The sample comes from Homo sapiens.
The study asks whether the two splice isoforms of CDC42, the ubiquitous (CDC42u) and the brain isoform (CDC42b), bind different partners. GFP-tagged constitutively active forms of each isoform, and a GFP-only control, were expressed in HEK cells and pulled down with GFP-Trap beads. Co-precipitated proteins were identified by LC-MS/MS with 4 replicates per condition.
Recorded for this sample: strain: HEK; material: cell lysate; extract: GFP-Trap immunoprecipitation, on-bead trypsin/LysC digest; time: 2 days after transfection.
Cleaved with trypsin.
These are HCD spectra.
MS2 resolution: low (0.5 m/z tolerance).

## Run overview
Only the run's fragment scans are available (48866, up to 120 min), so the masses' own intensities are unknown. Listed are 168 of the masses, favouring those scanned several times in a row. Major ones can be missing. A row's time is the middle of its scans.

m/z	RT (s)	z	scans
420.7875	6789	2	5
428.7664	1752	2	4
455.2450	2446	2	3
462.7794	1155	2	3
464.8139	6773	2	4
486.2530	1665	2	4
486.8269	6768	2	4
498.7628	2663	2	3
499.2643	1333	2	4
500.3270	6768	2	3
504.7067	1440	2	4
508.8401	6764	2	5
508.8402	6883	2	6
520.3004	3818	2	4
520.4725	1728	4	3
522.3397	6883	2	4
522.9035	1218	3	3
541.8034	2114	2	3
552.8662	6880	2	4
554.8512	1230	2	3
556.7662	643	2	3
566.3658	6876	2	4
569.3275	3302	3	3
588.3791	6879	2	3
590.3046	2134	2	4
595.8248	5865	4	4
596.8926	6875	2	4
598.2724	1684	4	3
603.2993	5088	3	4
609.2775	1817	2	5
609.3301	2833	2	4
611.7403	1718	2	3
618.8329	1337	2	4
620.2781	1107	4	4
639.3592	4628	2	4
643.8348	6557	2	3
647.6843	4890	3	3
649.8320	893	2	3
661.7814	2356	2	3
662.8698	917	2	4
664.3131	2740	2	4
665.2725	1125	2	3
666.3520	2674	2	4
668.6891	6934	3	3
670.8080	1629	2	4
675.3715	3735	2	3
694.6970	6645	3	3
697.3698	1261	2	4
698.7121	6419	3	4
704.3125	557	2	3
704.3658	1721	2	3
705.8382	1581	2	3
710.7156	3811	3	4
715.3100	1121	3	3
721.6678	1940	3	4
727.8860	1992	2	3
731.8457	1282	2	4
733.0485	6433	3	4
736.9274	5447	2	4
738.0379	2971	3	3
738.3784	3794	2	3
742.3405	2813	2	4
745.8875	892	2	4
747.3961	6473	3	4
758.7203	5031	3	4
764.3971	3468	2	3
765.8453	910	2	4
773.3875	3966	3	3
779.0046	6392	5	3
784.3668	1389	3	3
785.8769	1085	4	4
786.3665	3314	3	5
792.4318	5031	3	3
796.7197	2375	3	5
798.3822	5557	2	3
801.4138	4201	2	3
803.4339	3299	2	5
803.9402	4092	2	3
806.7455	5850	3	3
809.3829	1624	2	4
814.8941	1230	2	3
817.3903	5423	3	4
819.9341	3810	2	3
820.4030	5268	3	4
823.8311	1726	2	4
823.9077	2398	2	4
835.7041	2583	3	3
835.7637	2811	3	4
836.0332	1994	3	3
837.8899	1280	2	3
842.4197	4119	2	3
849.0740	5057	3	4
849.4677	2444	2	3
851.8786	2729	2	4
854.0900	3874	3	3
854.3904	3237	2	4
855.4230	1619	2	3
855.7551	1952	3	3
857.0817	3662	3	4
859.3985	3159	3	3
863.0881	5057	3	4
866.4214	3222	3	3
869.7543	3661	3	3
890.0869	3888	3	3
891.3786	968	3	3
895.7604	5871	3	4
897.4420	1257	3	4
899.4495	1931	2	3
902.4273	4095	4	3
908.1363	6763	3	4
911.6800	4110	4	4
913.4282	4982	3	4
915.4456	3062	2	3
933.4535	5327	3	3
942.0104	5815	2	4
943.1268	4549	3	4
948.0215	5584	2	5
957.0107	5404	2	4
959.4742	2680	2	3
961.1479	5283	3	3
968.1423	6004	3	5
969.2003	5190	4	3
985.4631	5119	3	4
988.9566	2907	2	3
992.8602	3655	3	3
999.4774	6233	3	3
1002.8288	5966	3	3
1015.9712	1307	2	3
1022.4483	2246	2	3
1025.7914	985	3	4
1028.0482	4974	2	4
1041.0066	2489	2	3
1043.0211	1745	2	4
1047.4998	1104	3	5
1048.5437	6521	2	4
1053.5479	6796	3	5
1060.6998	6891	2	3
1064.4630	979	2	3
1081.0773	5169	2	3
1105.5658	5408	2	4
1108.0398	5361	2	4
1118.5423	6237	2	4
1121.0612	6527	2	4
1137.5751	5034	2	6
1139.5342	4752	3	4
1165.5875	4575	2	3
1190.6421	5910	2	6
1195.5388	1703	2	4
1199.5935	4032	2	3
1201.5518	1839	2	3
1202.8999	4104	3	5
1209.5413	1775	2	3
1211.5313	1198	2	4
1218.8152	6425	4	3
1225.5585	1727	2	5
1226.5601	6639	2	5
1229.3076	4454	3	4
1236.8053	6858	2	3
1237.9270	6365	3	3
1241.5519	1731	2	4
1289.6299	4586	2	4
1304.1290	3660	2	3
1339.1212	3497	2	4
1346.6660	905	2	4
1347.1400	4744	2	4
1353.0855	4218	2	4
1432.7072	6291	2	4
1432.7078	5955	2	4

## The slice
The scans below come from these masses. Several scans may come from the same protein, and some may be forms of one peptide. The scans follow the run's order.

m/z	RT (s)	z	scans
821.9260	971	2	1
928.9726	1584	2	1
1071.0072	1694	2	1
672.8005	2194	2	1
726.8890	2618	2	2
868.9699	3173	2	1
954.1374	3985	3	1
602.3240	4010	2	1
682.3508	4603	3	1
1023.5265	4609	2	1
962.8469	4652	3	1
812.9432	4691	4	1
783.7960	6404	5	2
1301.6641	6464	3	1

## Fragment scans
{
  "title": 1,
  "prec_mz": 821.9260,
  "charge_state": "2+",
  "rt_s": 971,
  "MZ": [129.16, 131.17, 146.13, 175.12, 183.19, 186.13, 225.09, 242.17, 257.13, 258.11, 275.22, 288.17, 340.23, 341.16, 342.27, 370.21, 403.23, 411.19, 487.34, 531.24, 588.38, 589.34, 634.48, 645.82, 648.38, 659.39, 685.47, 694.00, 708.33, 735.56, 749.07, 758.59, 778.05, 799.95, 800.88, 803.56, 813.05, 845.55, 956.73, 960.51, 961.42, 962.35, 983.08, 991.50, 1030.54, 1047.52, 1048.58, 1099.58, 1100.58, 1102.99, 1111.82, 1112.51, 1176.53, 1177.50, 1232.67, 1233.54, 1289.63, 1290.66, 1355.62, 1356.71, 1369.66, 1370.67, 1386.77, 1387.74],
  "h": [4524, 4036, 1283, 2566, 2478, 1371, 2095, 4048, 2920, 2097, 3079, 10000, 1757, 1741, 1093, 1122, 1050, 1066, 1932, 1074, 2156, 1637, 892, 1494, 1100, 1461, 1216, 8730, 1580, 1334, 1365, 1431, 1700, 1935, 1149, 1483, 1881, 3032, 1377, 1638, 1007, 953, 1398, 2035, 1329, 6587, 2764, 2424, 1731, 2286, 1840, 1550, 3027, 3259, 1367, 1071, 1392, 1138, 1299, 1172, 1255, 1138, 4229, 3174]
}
Peak annotations:
mz,ion
129.16,b2
175.12,y1
257.13,b3
288.17,y2
403.23,y3
531.24,y4
659.39,y5
694.00,y12^2
758.59,y6
813.05,p-H2O^2
845.55,y7
960.51,y8
961.42,y8 isotope
1030.54,y9-NH3
1047.52,y9
1048.58,y9 isotope
1112.51,b11
1176.53,y10
1289.63,y11
1290.66,y11 isotope
1355.62,b13
1356.71,b13 isotope
1369.66,y12-NH3
1370.67,y12-NH3 isotope
1386.77,y12
1387.74,y12 isotope
Peptide candidates:
#1 AGQPLESDSVKQDIR - near certain
Protein: TBC1 domain family member 24 (TBC1D24, Q9ULP9)

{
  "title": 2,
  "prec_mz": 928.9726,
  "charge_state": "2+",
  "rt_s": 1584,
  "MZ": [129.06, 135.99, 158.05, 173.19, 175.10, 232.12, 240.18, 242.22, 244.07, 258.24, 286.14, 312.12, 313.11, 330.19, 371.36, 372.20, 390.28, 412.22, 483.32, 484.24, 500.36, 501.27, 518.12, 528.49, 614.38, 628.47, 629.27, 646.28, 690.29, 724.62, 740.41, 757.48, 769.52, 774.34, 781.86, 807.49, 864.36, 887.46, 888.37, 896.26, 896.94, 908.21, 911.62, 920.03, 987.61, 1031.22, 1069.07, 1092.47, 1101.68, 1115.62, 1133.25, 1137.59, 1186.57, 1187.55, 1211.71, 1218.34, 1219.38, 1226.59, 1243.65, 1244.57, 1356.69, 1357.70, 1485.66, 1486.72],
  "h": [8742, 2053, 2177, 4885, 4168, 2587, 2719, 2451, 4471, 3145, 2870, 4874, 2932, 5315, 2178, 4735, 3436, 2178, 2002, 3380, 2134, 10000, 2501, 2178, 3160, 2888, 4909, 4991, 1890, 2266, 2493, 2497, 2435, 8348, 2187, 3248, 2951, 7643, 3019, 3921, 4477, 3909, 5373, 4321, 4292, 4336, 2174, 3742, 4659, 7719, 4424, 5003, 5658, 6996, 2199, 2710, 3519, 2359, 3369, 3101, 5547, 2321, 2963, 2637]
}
Peak annotations:
mz,ion
129.06,y1-H2O
244.07,b2
372.20,b3
390.28,y3
483.32,b4-H2O
484.24,b4-NH3
501.27,b4
518.12,y4
614.38,b5
646.28,y5
774.34,y6
807.49,y13^2
887.46,y7
888.37,y7 isotope
920.03,p-H2O^2
1115.62,y9
1211.71,b10
1226.59,y10-NH3
1243.65,y10
1244.57,y10 isotope
1356.69,y11
1357.70,y11 isotope
1485.66,y12
1486.72,y12 isotope
Peptide candidates:
#1 NEKELQEVIQQQNEK - near certain
Protein: Sperm-associated antigen 5 (SPAG5, Q96R06)

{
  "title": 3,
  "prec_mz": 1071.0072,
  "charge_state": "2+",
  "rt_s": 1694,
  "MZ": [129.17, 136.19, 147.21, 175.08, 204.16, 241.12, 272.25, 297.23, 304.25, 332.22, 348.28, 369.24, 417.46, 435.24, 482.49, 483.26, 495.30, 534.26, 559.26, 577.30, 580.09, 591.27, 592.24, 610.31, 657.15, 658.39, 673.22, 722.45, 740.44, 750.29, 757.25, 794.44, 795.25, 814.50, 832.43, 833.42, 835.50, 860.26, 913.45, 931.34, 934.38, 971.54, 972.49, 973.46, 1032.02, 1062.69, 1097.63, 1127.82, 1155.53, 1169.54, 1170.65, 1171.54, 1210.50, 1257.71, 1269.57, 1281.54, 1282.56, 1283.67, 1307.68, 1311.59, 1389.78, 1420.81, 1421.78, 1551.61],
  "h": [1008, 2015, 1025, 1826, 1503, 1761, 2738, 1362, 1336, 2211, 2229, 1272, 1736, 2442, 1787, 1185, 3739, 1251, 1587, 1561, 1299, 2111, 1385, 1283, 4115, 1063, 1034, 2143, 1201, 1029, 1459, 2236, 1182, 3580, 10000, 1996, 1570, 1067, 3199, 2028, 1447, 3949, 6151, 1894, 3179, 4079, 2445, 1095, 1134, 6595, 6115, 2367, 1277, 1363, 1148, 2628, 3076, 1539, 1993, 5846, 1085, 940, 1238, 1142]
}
Peak annotations: -
Peptide candidates: none found

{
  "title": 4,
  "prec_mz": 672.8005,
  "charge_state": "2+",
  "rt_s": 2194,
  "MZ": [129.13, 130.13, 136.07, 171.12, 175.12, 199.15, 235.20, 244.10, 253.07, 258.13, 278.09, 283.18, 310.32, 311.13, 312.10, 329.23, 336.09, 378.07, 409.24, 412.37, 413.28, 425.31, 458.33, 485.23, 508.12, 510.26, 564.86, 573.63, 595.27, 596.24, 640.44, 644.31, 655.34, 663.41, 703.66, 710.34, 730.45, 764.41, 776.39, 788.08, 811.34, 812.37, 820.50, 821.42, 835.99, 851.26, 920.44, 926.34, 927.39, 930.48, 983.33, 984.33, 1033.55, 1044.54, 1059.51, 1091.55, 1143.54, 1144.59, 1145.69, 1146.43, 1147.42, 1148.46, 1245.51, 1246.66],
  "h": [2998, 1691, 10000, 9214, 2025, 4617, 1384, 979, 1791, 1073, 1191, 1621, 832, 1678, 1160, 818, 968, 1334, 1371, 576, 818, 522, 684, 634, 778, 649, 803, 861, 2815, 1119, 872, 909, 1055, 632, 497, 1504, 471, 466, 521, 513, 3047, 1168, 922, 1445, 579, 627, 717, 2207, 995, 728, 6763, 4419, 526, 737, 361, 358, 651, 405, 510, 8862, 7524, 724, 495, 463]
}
Peak annotations:
mz,ion
136.07,Imm-Y
171.12,a2
175.12,y1
199.15,b2
278.09,y2
409.24,y3
508.12,y4
564.86,y10-H2O^2
595.27,y5
596.24,y5 isotope
710.34,y6
811.34,y7
812.37,y7 isotope
926.34,y8
927.39,y8 isotope
983.33,y9
984.33,y9 isotope
1146.43,y10
1147.42,y10 isotope
1245.51,y11
1246.66,y11 isotope
Peptide candidates:
#1 VVYGDTDSVMCR - very likely
Protein: DNA polymerase delta catalytic subunit (POLD1, P28340)

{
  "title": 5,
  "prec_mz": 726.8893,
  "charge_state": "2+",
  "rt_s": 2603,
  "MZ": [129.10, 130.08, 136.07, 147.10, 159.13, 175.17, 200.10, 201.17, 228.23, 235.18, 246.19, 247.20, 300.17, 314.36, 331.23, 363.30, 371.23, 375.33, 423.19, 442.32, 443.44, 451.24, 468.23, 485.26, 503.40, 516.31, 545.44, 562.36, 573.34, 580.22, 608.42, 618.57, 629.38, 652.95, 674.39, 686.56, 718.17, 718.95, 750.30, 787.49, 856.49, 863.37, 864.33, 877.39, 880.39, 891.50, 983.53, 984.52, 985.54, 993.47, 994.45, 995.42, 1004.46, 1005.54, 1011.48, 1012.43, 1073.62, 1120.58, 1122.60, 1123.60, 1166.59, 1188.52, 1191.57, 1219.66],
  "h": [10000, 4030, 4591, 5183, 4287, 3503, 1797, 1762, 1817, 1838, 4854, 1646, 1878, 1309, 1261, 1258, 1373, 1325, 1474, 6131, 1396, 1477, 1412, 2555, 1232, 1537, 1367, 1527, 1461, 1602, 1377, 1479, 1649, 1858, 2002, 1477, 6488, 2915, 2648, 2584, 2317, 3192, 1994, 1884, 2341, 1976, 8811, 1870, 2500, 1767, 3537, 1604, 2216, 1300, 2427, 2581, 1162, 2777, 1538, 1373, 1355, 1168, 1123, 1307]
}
Peak annotations:
mz,ion
129.10,y1-H2O
147.10,y1
200.10,b2
228.23,y2-H2O
246.19,y2
331.23,b3
442.32,y4
443.44,y4 isotope
451.24,b4-NH3
468.23,b4
573.34,y5
580.22,b5-NH3
718.17,p-H2O^2
750.30,b7-NH3
856.49,y8
863.37,b8-NH3
864.33,b8-NH3 isotope
880.39,b8
985.54,y9
993.47,b9-H2O
994.45,b9-NH3
995.42,b9-NH3 isotope
1011.48,b9
1122.60,y10
1123.60,y10 isotope
Peptide candidates:
#1 QAMHEGLLMPVVK - near certain
Protein: DNA polymerase delta catalytic subunit (POLD1, P28340)

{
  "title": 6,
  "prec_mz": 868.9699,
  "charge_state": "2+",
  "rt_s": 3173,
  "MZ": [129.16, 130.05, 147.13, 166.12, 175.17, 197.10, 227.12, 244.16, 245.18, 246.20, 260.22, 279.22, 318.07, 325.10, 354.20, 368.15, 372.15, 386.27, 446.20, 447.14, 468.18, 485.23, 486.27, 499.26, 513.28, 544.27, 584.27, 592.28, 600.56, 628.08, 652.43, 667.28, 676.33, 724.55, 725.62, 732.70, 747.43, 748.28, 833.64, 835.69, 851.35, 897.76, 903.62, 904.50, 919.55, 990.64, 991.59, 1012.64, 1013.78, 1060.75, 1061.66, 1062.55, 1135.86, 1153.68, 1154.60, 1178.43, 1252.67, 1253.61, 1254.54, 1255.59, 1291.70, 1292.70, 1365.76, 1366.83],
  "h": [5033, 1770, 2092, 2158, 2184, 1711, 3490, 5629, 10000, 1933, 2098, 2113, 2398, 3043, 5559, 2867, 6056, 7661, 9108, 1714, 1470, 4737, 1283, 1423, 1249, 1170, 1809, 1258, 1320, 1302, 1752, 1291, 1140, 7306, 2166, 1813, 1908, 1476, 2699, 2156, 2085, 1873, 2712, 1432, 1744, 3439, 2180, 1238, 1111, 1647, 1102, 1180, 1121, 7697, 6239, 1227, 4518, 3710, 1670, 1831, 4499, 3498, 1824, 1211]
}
Peak annotations:
mz,ion
129.16,y1-H2O
147.13,y1
227.12,b2-NH3
244.16,y2
354.20,b3-H2O
372.15,b3
468.18,b4-NH3
485.23,b4
486.27,b4 isotope
513.28,y4
584.27,b5
676.33,y5
747.43,b6
903.62,y8
904.50,y8 isotope
990.64,y9
991.59,y9 isotope
1153.68,y10
1154.60,y10 isotope
1252.67,y11
1253.61,y11 isotope
1365.76,y12
1366.83,y12 isotope
Peptide candidates:
#1 DQQLVYSAGVYRLPK - near certain
Protein: Anaphase-promoting complex subunit 2 (ANAPC2, Q9UJX6)

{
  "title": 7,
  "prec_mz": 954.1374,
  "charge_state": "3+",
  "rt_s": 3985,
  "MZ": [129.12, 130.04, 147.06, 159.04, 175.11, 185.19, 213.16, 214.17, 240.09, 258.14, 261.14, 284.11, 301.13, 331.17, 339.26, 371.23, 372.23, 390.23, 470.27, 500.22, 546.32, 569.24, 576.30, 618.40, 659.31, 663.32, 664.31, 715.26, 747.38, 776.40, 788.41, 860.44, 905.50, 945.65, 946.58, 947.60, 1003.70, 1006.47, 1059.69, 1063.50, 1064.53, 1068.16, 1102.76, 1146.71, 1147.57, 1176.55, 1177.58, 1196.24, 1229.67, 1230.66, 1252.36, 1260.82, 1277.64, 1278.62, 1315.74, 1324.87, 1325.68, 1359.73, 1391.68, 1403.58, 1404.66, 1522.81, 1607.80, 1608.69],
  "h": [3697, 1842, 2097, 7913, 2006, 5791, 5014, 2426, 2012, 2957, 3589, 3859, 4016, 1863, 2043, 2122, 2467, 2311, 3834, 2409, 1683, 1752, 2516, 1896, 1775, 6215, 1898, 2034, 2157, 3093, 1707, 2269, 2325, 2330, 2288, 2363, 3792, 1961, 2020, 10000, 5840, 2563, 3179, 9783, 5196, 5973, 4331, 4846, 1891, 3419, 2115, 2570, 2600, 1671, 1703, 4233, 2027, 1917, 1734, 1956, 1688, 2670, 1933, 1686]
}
Peak annotations:
mz,ion
175.11,y1
185.19,a2
213.16,b2
470.27,b4
569.24,b5
618.40,y5
747.38,y6
860.44,y7
1003.70,y17^2
1102.76,y19^2
1146.71,y20^2
1196.24,y21^2
1315.74,y23-H2O^2
1324.87,y23^2
1403.58,y12
1404.66,y12 isotope
Peptide candidates:
#1 VLEQVSAQLEECKGQTEQLELENSR - very likely
Protein: Sperm-associated antigen 5 (SPAG5, Q96R06)

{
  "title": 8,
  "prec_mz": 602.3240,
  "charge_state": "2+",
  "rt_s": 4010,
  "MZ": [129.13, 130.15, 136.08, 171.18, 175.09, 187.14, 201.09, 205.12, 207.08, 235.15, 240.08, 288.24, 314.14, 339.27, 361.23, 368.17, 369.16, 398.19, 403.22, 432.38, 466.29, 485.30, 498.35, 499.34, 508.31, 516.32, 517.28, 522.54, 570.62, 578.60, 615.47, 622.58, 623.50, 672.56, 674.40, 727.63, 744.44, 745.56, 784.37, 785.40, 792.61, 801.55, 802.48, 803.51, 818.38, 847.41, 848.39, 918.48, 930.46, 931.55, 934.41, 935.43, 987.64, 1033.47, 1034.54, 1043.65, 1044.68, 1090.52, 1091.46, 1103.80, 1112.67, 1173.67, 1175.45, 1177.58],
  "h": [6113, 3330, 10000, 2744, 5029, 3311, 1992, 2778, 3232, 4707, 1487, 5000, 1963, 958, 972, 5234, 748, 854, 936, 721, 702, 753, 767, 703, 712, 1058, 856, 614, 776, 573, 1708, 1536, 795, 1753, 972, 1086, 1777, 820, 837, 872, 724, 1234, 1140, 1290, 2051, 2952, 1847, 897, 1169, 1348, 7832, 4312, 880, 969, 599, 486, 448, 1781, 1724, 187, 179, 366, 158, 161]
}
Peak annotations:
mz,ion
171.18,b2
175.09,y1
288.24,y2
339.27,b4-H2O
403.22,y3
498.35,y4-H2O
508.31,y9-H2O^2
516.32,y4
615.47,y5
744.44,y6
745.56,y6 isotope
801.55,b8
847.41,y7
848.39,y7 isotope
934.41,y8
935.43,y8 isotope
1033.47,y9
1034.54,y9 isotope
1090.52,y10
Peptide candidates:
#1 LGVSCEVIDLR - very likely
Protein: 2-oxoisovalerate dehydrogenase subunit beta, mitochondrial (BCKDHB, P21953)

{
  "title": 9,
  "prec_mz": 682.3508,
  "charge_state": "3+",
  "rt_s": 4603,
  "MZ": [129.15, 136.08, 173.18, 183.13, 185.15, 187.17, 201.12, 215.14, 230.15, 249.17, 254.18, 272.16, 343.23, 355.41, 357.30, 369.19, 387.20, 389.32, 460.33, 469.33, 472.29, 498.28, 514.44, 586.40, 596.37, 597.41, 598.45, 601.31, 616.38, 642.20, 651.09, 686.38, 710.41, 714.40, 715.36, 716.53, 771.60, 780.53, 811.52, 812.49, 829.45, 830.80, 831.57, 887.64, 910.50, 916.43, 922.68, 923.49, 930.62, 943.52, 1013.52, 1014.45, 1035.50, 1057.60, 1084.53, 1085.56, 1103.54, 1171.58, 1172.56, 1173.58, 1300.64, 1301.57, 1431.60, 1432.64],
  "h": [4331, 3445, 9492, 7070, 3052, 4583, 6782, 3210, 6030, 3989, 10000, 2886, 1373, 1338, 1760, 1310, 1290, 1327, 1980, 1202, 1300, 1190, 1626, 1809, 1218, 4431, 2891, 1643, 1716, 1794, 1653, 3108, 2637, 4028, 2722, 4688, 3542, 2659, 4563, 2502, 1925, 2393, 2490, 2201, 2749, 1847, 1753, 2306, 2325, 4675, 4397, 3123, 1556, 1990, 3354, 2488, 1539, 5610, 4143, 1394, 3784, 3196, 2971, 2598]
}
Peak annotations:
mz,ion
129.15,y1-H2O
173.18,a2
183.13,b2-H2O
201.12,b2
254.18,b3-H2O
272.16,b3
460.33,y4
498.28,y9-H2O^2
586.40,y11^2
596.37,b6-H2O
597.41,y5
651.09,y12^2
710.41,y6
716.53,y13^2
780.53,y14^2
811.52,y7
812.49,y7 isotope
830.80,y15^2
887.64,y16^2
910.50,y8
1013.52,y9
1014.45,y9 isotope
1084.53,y10
1085.56,y10 isotope
1171.58,y11
1172.56,y11 isotope
1300.64,y12
1301.57,y12 isotope
1431.60,y13
1432.64,y13 isotope
Peptide candidates:
#1 VTALTQMESACVTIHEALK - very likely
Protein: Transmembrane emp24 domain-containing protein 3 (TMED3, Q9Y3Q3)

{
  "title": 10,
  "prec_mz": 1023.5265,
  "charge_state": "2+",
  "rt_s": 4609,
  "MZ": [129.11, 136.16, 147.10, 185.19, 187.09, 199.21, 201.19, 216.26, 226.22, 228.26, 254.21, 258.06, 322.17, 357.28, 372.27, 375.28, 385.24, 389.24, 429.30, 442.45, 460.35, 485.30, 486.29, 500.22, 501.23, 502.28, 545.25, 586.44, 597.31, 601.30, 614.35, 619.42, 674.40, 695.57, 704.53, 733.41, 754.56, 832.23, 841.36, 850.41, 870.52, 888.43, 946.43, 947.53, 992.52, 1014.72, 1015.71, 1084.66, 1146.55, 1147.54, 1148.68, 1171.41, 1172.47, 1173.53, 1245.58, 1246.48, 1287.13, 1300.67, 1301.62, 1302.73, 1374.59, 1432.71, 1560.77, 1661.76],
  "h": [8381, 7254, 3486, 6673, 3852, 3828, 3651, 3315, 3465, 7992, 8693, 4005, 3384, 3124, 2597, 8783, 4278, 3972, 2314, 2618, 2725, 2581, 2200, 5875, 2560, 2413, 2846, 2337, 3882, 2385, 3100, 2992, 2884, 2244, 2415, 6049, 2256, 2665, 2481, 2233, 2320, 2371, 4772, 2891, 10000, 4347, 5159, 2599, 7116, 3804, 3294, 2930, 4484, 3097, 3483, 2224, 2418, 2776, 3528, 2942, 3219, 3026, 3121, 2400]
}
Peak annotations:
mz,ion
129.11,y1-H2O
147.10,y1
201.19,b2
254.21,b3-H2O
357.28,a4
385.24,b4
460.35,y4
586.44,a6 or y11^2
597.31,y5
614.35,b6
1084.66,y10
1171.41,y11
1300.67,y12
Peptide candidates:
#1 VTALTQMESACVTIHEALK via the M+1 peak - very likely
Protein: Transmembrane emp24 domain-containing protein 3 (TMED3, Q9Y3Q3)

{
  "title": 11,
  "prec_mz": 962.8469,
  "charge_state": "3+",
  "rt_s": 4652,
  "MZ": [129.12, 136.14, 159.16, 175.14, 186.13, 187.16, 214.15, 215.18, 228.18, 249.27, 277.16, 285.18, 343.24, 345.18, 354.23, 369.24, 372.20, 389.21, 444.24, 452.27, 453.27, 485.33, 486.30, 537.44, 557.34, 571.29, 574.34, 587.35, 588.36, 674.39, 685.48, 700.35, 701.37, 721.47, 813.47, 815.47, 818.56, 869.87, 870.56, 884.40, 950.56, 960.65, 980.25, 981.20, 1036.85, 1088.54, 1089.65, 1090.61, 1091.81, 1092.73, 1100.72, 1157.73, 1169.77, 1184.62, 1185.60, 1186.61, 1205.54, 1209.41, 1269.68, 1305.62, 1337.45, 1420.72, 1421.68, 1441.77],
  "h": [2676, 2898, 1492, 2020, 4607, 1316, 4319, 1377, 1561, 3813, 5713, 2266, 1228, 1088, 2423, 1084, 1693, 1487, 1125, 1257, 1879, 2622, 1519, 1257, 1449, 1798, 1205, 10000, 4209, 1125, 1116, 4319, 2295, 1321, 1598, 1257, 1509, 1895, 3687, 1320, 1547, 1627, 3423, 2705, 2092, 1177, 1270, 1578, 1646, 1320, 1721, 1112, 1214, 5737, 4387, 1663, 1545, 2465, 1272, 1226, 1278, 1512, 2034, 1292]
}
Peak annotations:
mz,ion
136.14,Imm-Y
175.14,y1
186.13,a2
214.15,b2
285.18,b3
354.23,b4-H2O
372.20,b4
453.27,b5-H2O
557.34,b6-NH3
574.34,b6
721.47,y13^2
815.47,b8
869.87,y16^2
950.56,y8
980.25,y18^2
1036.85,y19^2
1091.81,y20-H2O^2
1100.72,y20^2
1184.62,y10
1185.60,y10 isotope
1337.45,y25^2
1441.77,y13
Peptide candidates:
#1 NVASVCLQIGYPTVASVPHSIINGYKR - very likely
Protein: Large ribosomal subunit protein uL10 (RPLP0, P05388)

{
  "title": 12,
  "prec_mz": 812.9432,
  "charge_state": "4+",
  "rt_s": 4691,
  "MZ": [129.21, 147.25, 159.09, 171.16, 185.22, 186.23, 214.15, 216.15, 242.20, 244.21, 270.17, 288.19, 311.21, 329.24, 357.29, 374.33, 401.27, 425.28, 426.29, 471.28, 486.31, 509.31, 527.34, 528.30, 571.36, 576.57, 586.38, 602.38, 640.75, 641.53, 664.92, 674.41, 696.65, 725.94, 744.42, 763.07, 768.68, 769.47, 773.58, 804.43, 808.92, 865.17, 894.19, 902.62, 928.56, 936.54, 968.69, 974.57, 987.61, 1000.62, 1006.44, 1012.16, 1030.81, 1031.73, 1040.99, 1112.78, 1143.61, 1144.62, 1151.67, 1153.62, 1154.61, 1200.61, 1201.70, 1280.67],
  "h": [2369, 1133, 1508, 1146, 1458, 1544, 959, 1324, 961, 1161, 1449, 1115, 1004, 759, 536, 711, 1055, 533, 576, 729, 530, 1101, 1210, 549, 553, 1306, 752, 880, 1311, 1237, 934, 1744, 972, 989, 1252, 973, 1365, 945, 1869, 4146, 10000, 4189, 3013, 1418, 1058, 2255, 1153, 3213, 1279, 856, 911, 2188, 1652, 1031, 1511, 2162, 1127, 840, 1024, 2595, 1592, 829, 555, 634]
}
Peak annotations:
mz,ion
147.25,y1
216.15,b2
242.20,y2-H2O
311.21,b3-H2O
329.24,b3
357.29,y3-NH3
374.33,y3
425.28,b4-H2O
426.29,b4-NH3
486.31,y4-NH3
527.34,b5-NH3
528.30,b5-NH3 isotope
602.38,y5
664.92,b12^2
674.41,y19^3
744.42,y7
804.43,y15^2
865.17,y24^3
902.62,y25^3
928.56,y9
936.54,y26^3
974.57,y27^3
1012.16,y28^3
1143.61,y11
1144.62,y11 isotope
1280.67,y12
Peptide candidates:
#1 QSINTIESLKDVKDAVVQHSQLAAAVENLK - near certain
Protein: Exocyst complex component 3 (EXOC3, O60645)

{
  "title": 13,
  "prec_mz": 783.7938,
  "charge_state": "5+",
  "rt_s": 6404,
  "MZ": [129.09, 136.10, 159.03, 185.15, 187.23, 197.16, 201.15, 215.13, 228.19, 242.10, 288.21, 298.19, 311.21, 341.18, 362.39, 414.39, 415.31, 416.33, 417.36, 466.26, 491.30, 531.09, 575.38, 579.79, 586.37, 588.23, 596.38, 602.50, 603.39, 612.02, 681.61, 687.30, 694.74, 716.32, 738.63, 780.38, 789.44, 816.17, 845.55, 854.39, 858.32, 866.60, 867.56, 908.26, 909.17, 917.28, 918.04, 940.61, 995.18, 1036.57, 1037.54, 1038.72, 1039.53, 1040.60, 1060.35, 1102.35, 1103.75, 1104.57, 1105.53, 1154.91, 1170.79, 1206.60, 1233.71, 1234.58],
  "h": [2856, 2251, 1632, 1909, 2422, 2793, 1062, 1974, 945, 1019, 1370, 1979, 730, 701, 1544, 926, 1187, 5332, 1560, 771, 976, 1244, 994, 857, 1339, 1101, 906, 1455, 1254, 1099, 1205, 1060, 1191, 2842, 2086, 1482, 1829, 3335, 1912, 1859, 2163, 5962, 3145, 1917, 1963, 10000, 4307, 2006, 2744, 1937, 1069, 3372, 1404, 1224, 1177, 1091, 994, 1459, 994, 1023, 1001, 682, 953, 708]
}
Peak annotations: -
Peptide candidates: no reliable match

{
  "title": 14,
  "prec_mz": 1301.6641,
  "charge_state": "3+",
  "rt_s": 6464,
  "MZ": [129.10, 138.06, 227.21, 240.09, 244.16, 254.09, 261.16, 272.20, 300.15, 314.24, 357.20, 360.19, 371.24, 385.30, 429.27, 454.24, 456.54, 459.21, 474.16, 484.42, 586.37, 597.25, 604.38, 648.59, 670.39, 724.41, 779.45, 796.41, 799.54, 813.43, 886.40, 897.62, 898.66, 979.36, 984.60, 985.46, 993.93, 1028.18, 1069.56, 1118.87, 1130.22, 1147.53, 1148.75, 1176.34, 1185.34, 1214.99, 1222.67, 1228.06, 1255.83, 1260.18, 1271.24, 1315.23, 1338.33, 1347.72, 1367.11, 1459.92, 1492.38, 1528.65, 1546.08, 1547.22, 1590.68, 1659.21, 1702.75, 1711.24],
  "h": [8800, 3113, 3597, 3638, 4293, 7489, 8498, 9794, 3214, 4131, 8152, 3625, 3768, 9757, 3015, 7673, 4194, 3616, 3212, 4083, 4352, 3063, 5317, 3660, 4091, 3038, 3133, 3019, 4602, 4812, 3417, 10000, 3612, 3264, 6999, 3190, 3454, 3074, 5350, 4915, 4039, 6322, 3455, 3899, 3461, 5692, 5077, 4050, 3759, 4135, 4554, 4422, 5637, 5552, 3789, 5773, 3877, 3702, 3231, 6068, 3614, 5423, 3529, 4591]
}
Peak annotations:
mz,ion
244.16,a3
272.20,b3
360.19,y3
385.30,b4
484.42,b5
813.43,b8
897.62,y8
898.66,y8 isotope
984.60,y9 or b10
993.93,b19^2
1069.56,y20^2
1118.87,y21^2
1147.53,y10
1222.67,b24^2
1459.92,y13
1546.08,y29^2
Peptide candidates:
#1 ASLLVSNQNGNMYTSSVYGSLASVLAQYSPQQLAGKR - very likely
Protein: Hydroxymethylglutaryl-CoA synthase, cytoplasmic (HMGCS1, Q01581)

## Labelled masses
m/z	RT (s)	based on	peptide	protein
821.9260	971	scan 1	AGQPLESDSVKQDIR	TBC1D24
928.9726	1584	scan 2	NEKELQEVIQQQNEK	SPAG5
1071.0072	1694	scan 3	unlabelled	-
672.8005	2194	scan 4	VVYGDTDSVMCR	POLD1
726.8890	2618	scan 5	QAMHEGLLMPVVK	POLD1
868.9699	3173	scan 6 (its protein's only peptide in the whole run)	DQQLVYSAGVYRLPK	ANAPC2 (rests on one peptide)
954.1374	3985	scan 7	VLEQVSAQLEECKGQTEQLELENSR	SPAG5
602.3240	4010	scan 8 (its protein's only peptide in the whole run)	LGVSCEVIDLR	BCKDHB (rests on one peptide)
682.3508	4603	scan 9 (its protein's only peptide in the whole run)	VTALTQMESACVTIHEALK	TMED3 (rests on one peptide)
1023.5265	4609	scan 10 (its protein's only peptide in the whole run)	VTALTQMESACVTIHEALK via the M+1 peak	TMED3 (rests on one peptide)
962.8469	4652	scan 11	NVASVCLQIGYPTVASVPHSIINGYKR	RPLP0
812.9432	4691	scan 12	QSINTIESLKDVKDAVVQHSQLAAAVENLK	EXOC3
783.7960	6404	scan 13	unlabelled	-
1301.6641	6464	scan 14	ASLLVSNQNGNMYTSSVYGSLASVLAQYSPQQLAGKR	HMGCS1

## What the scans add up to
- Scans 2 and 7: 2 peptides of Sperm-associated antigen 5 (SPAG5, Q96R06). These scans cover residues 693-717 and 1040-1054 of its 1193 residues.
- Scans 4 and 5: 2 peptides of DNA polymerase delta catalytic subunit (POLD1, P28340). These scans cover residues 562-574 and 751-762 of its 1107 residues.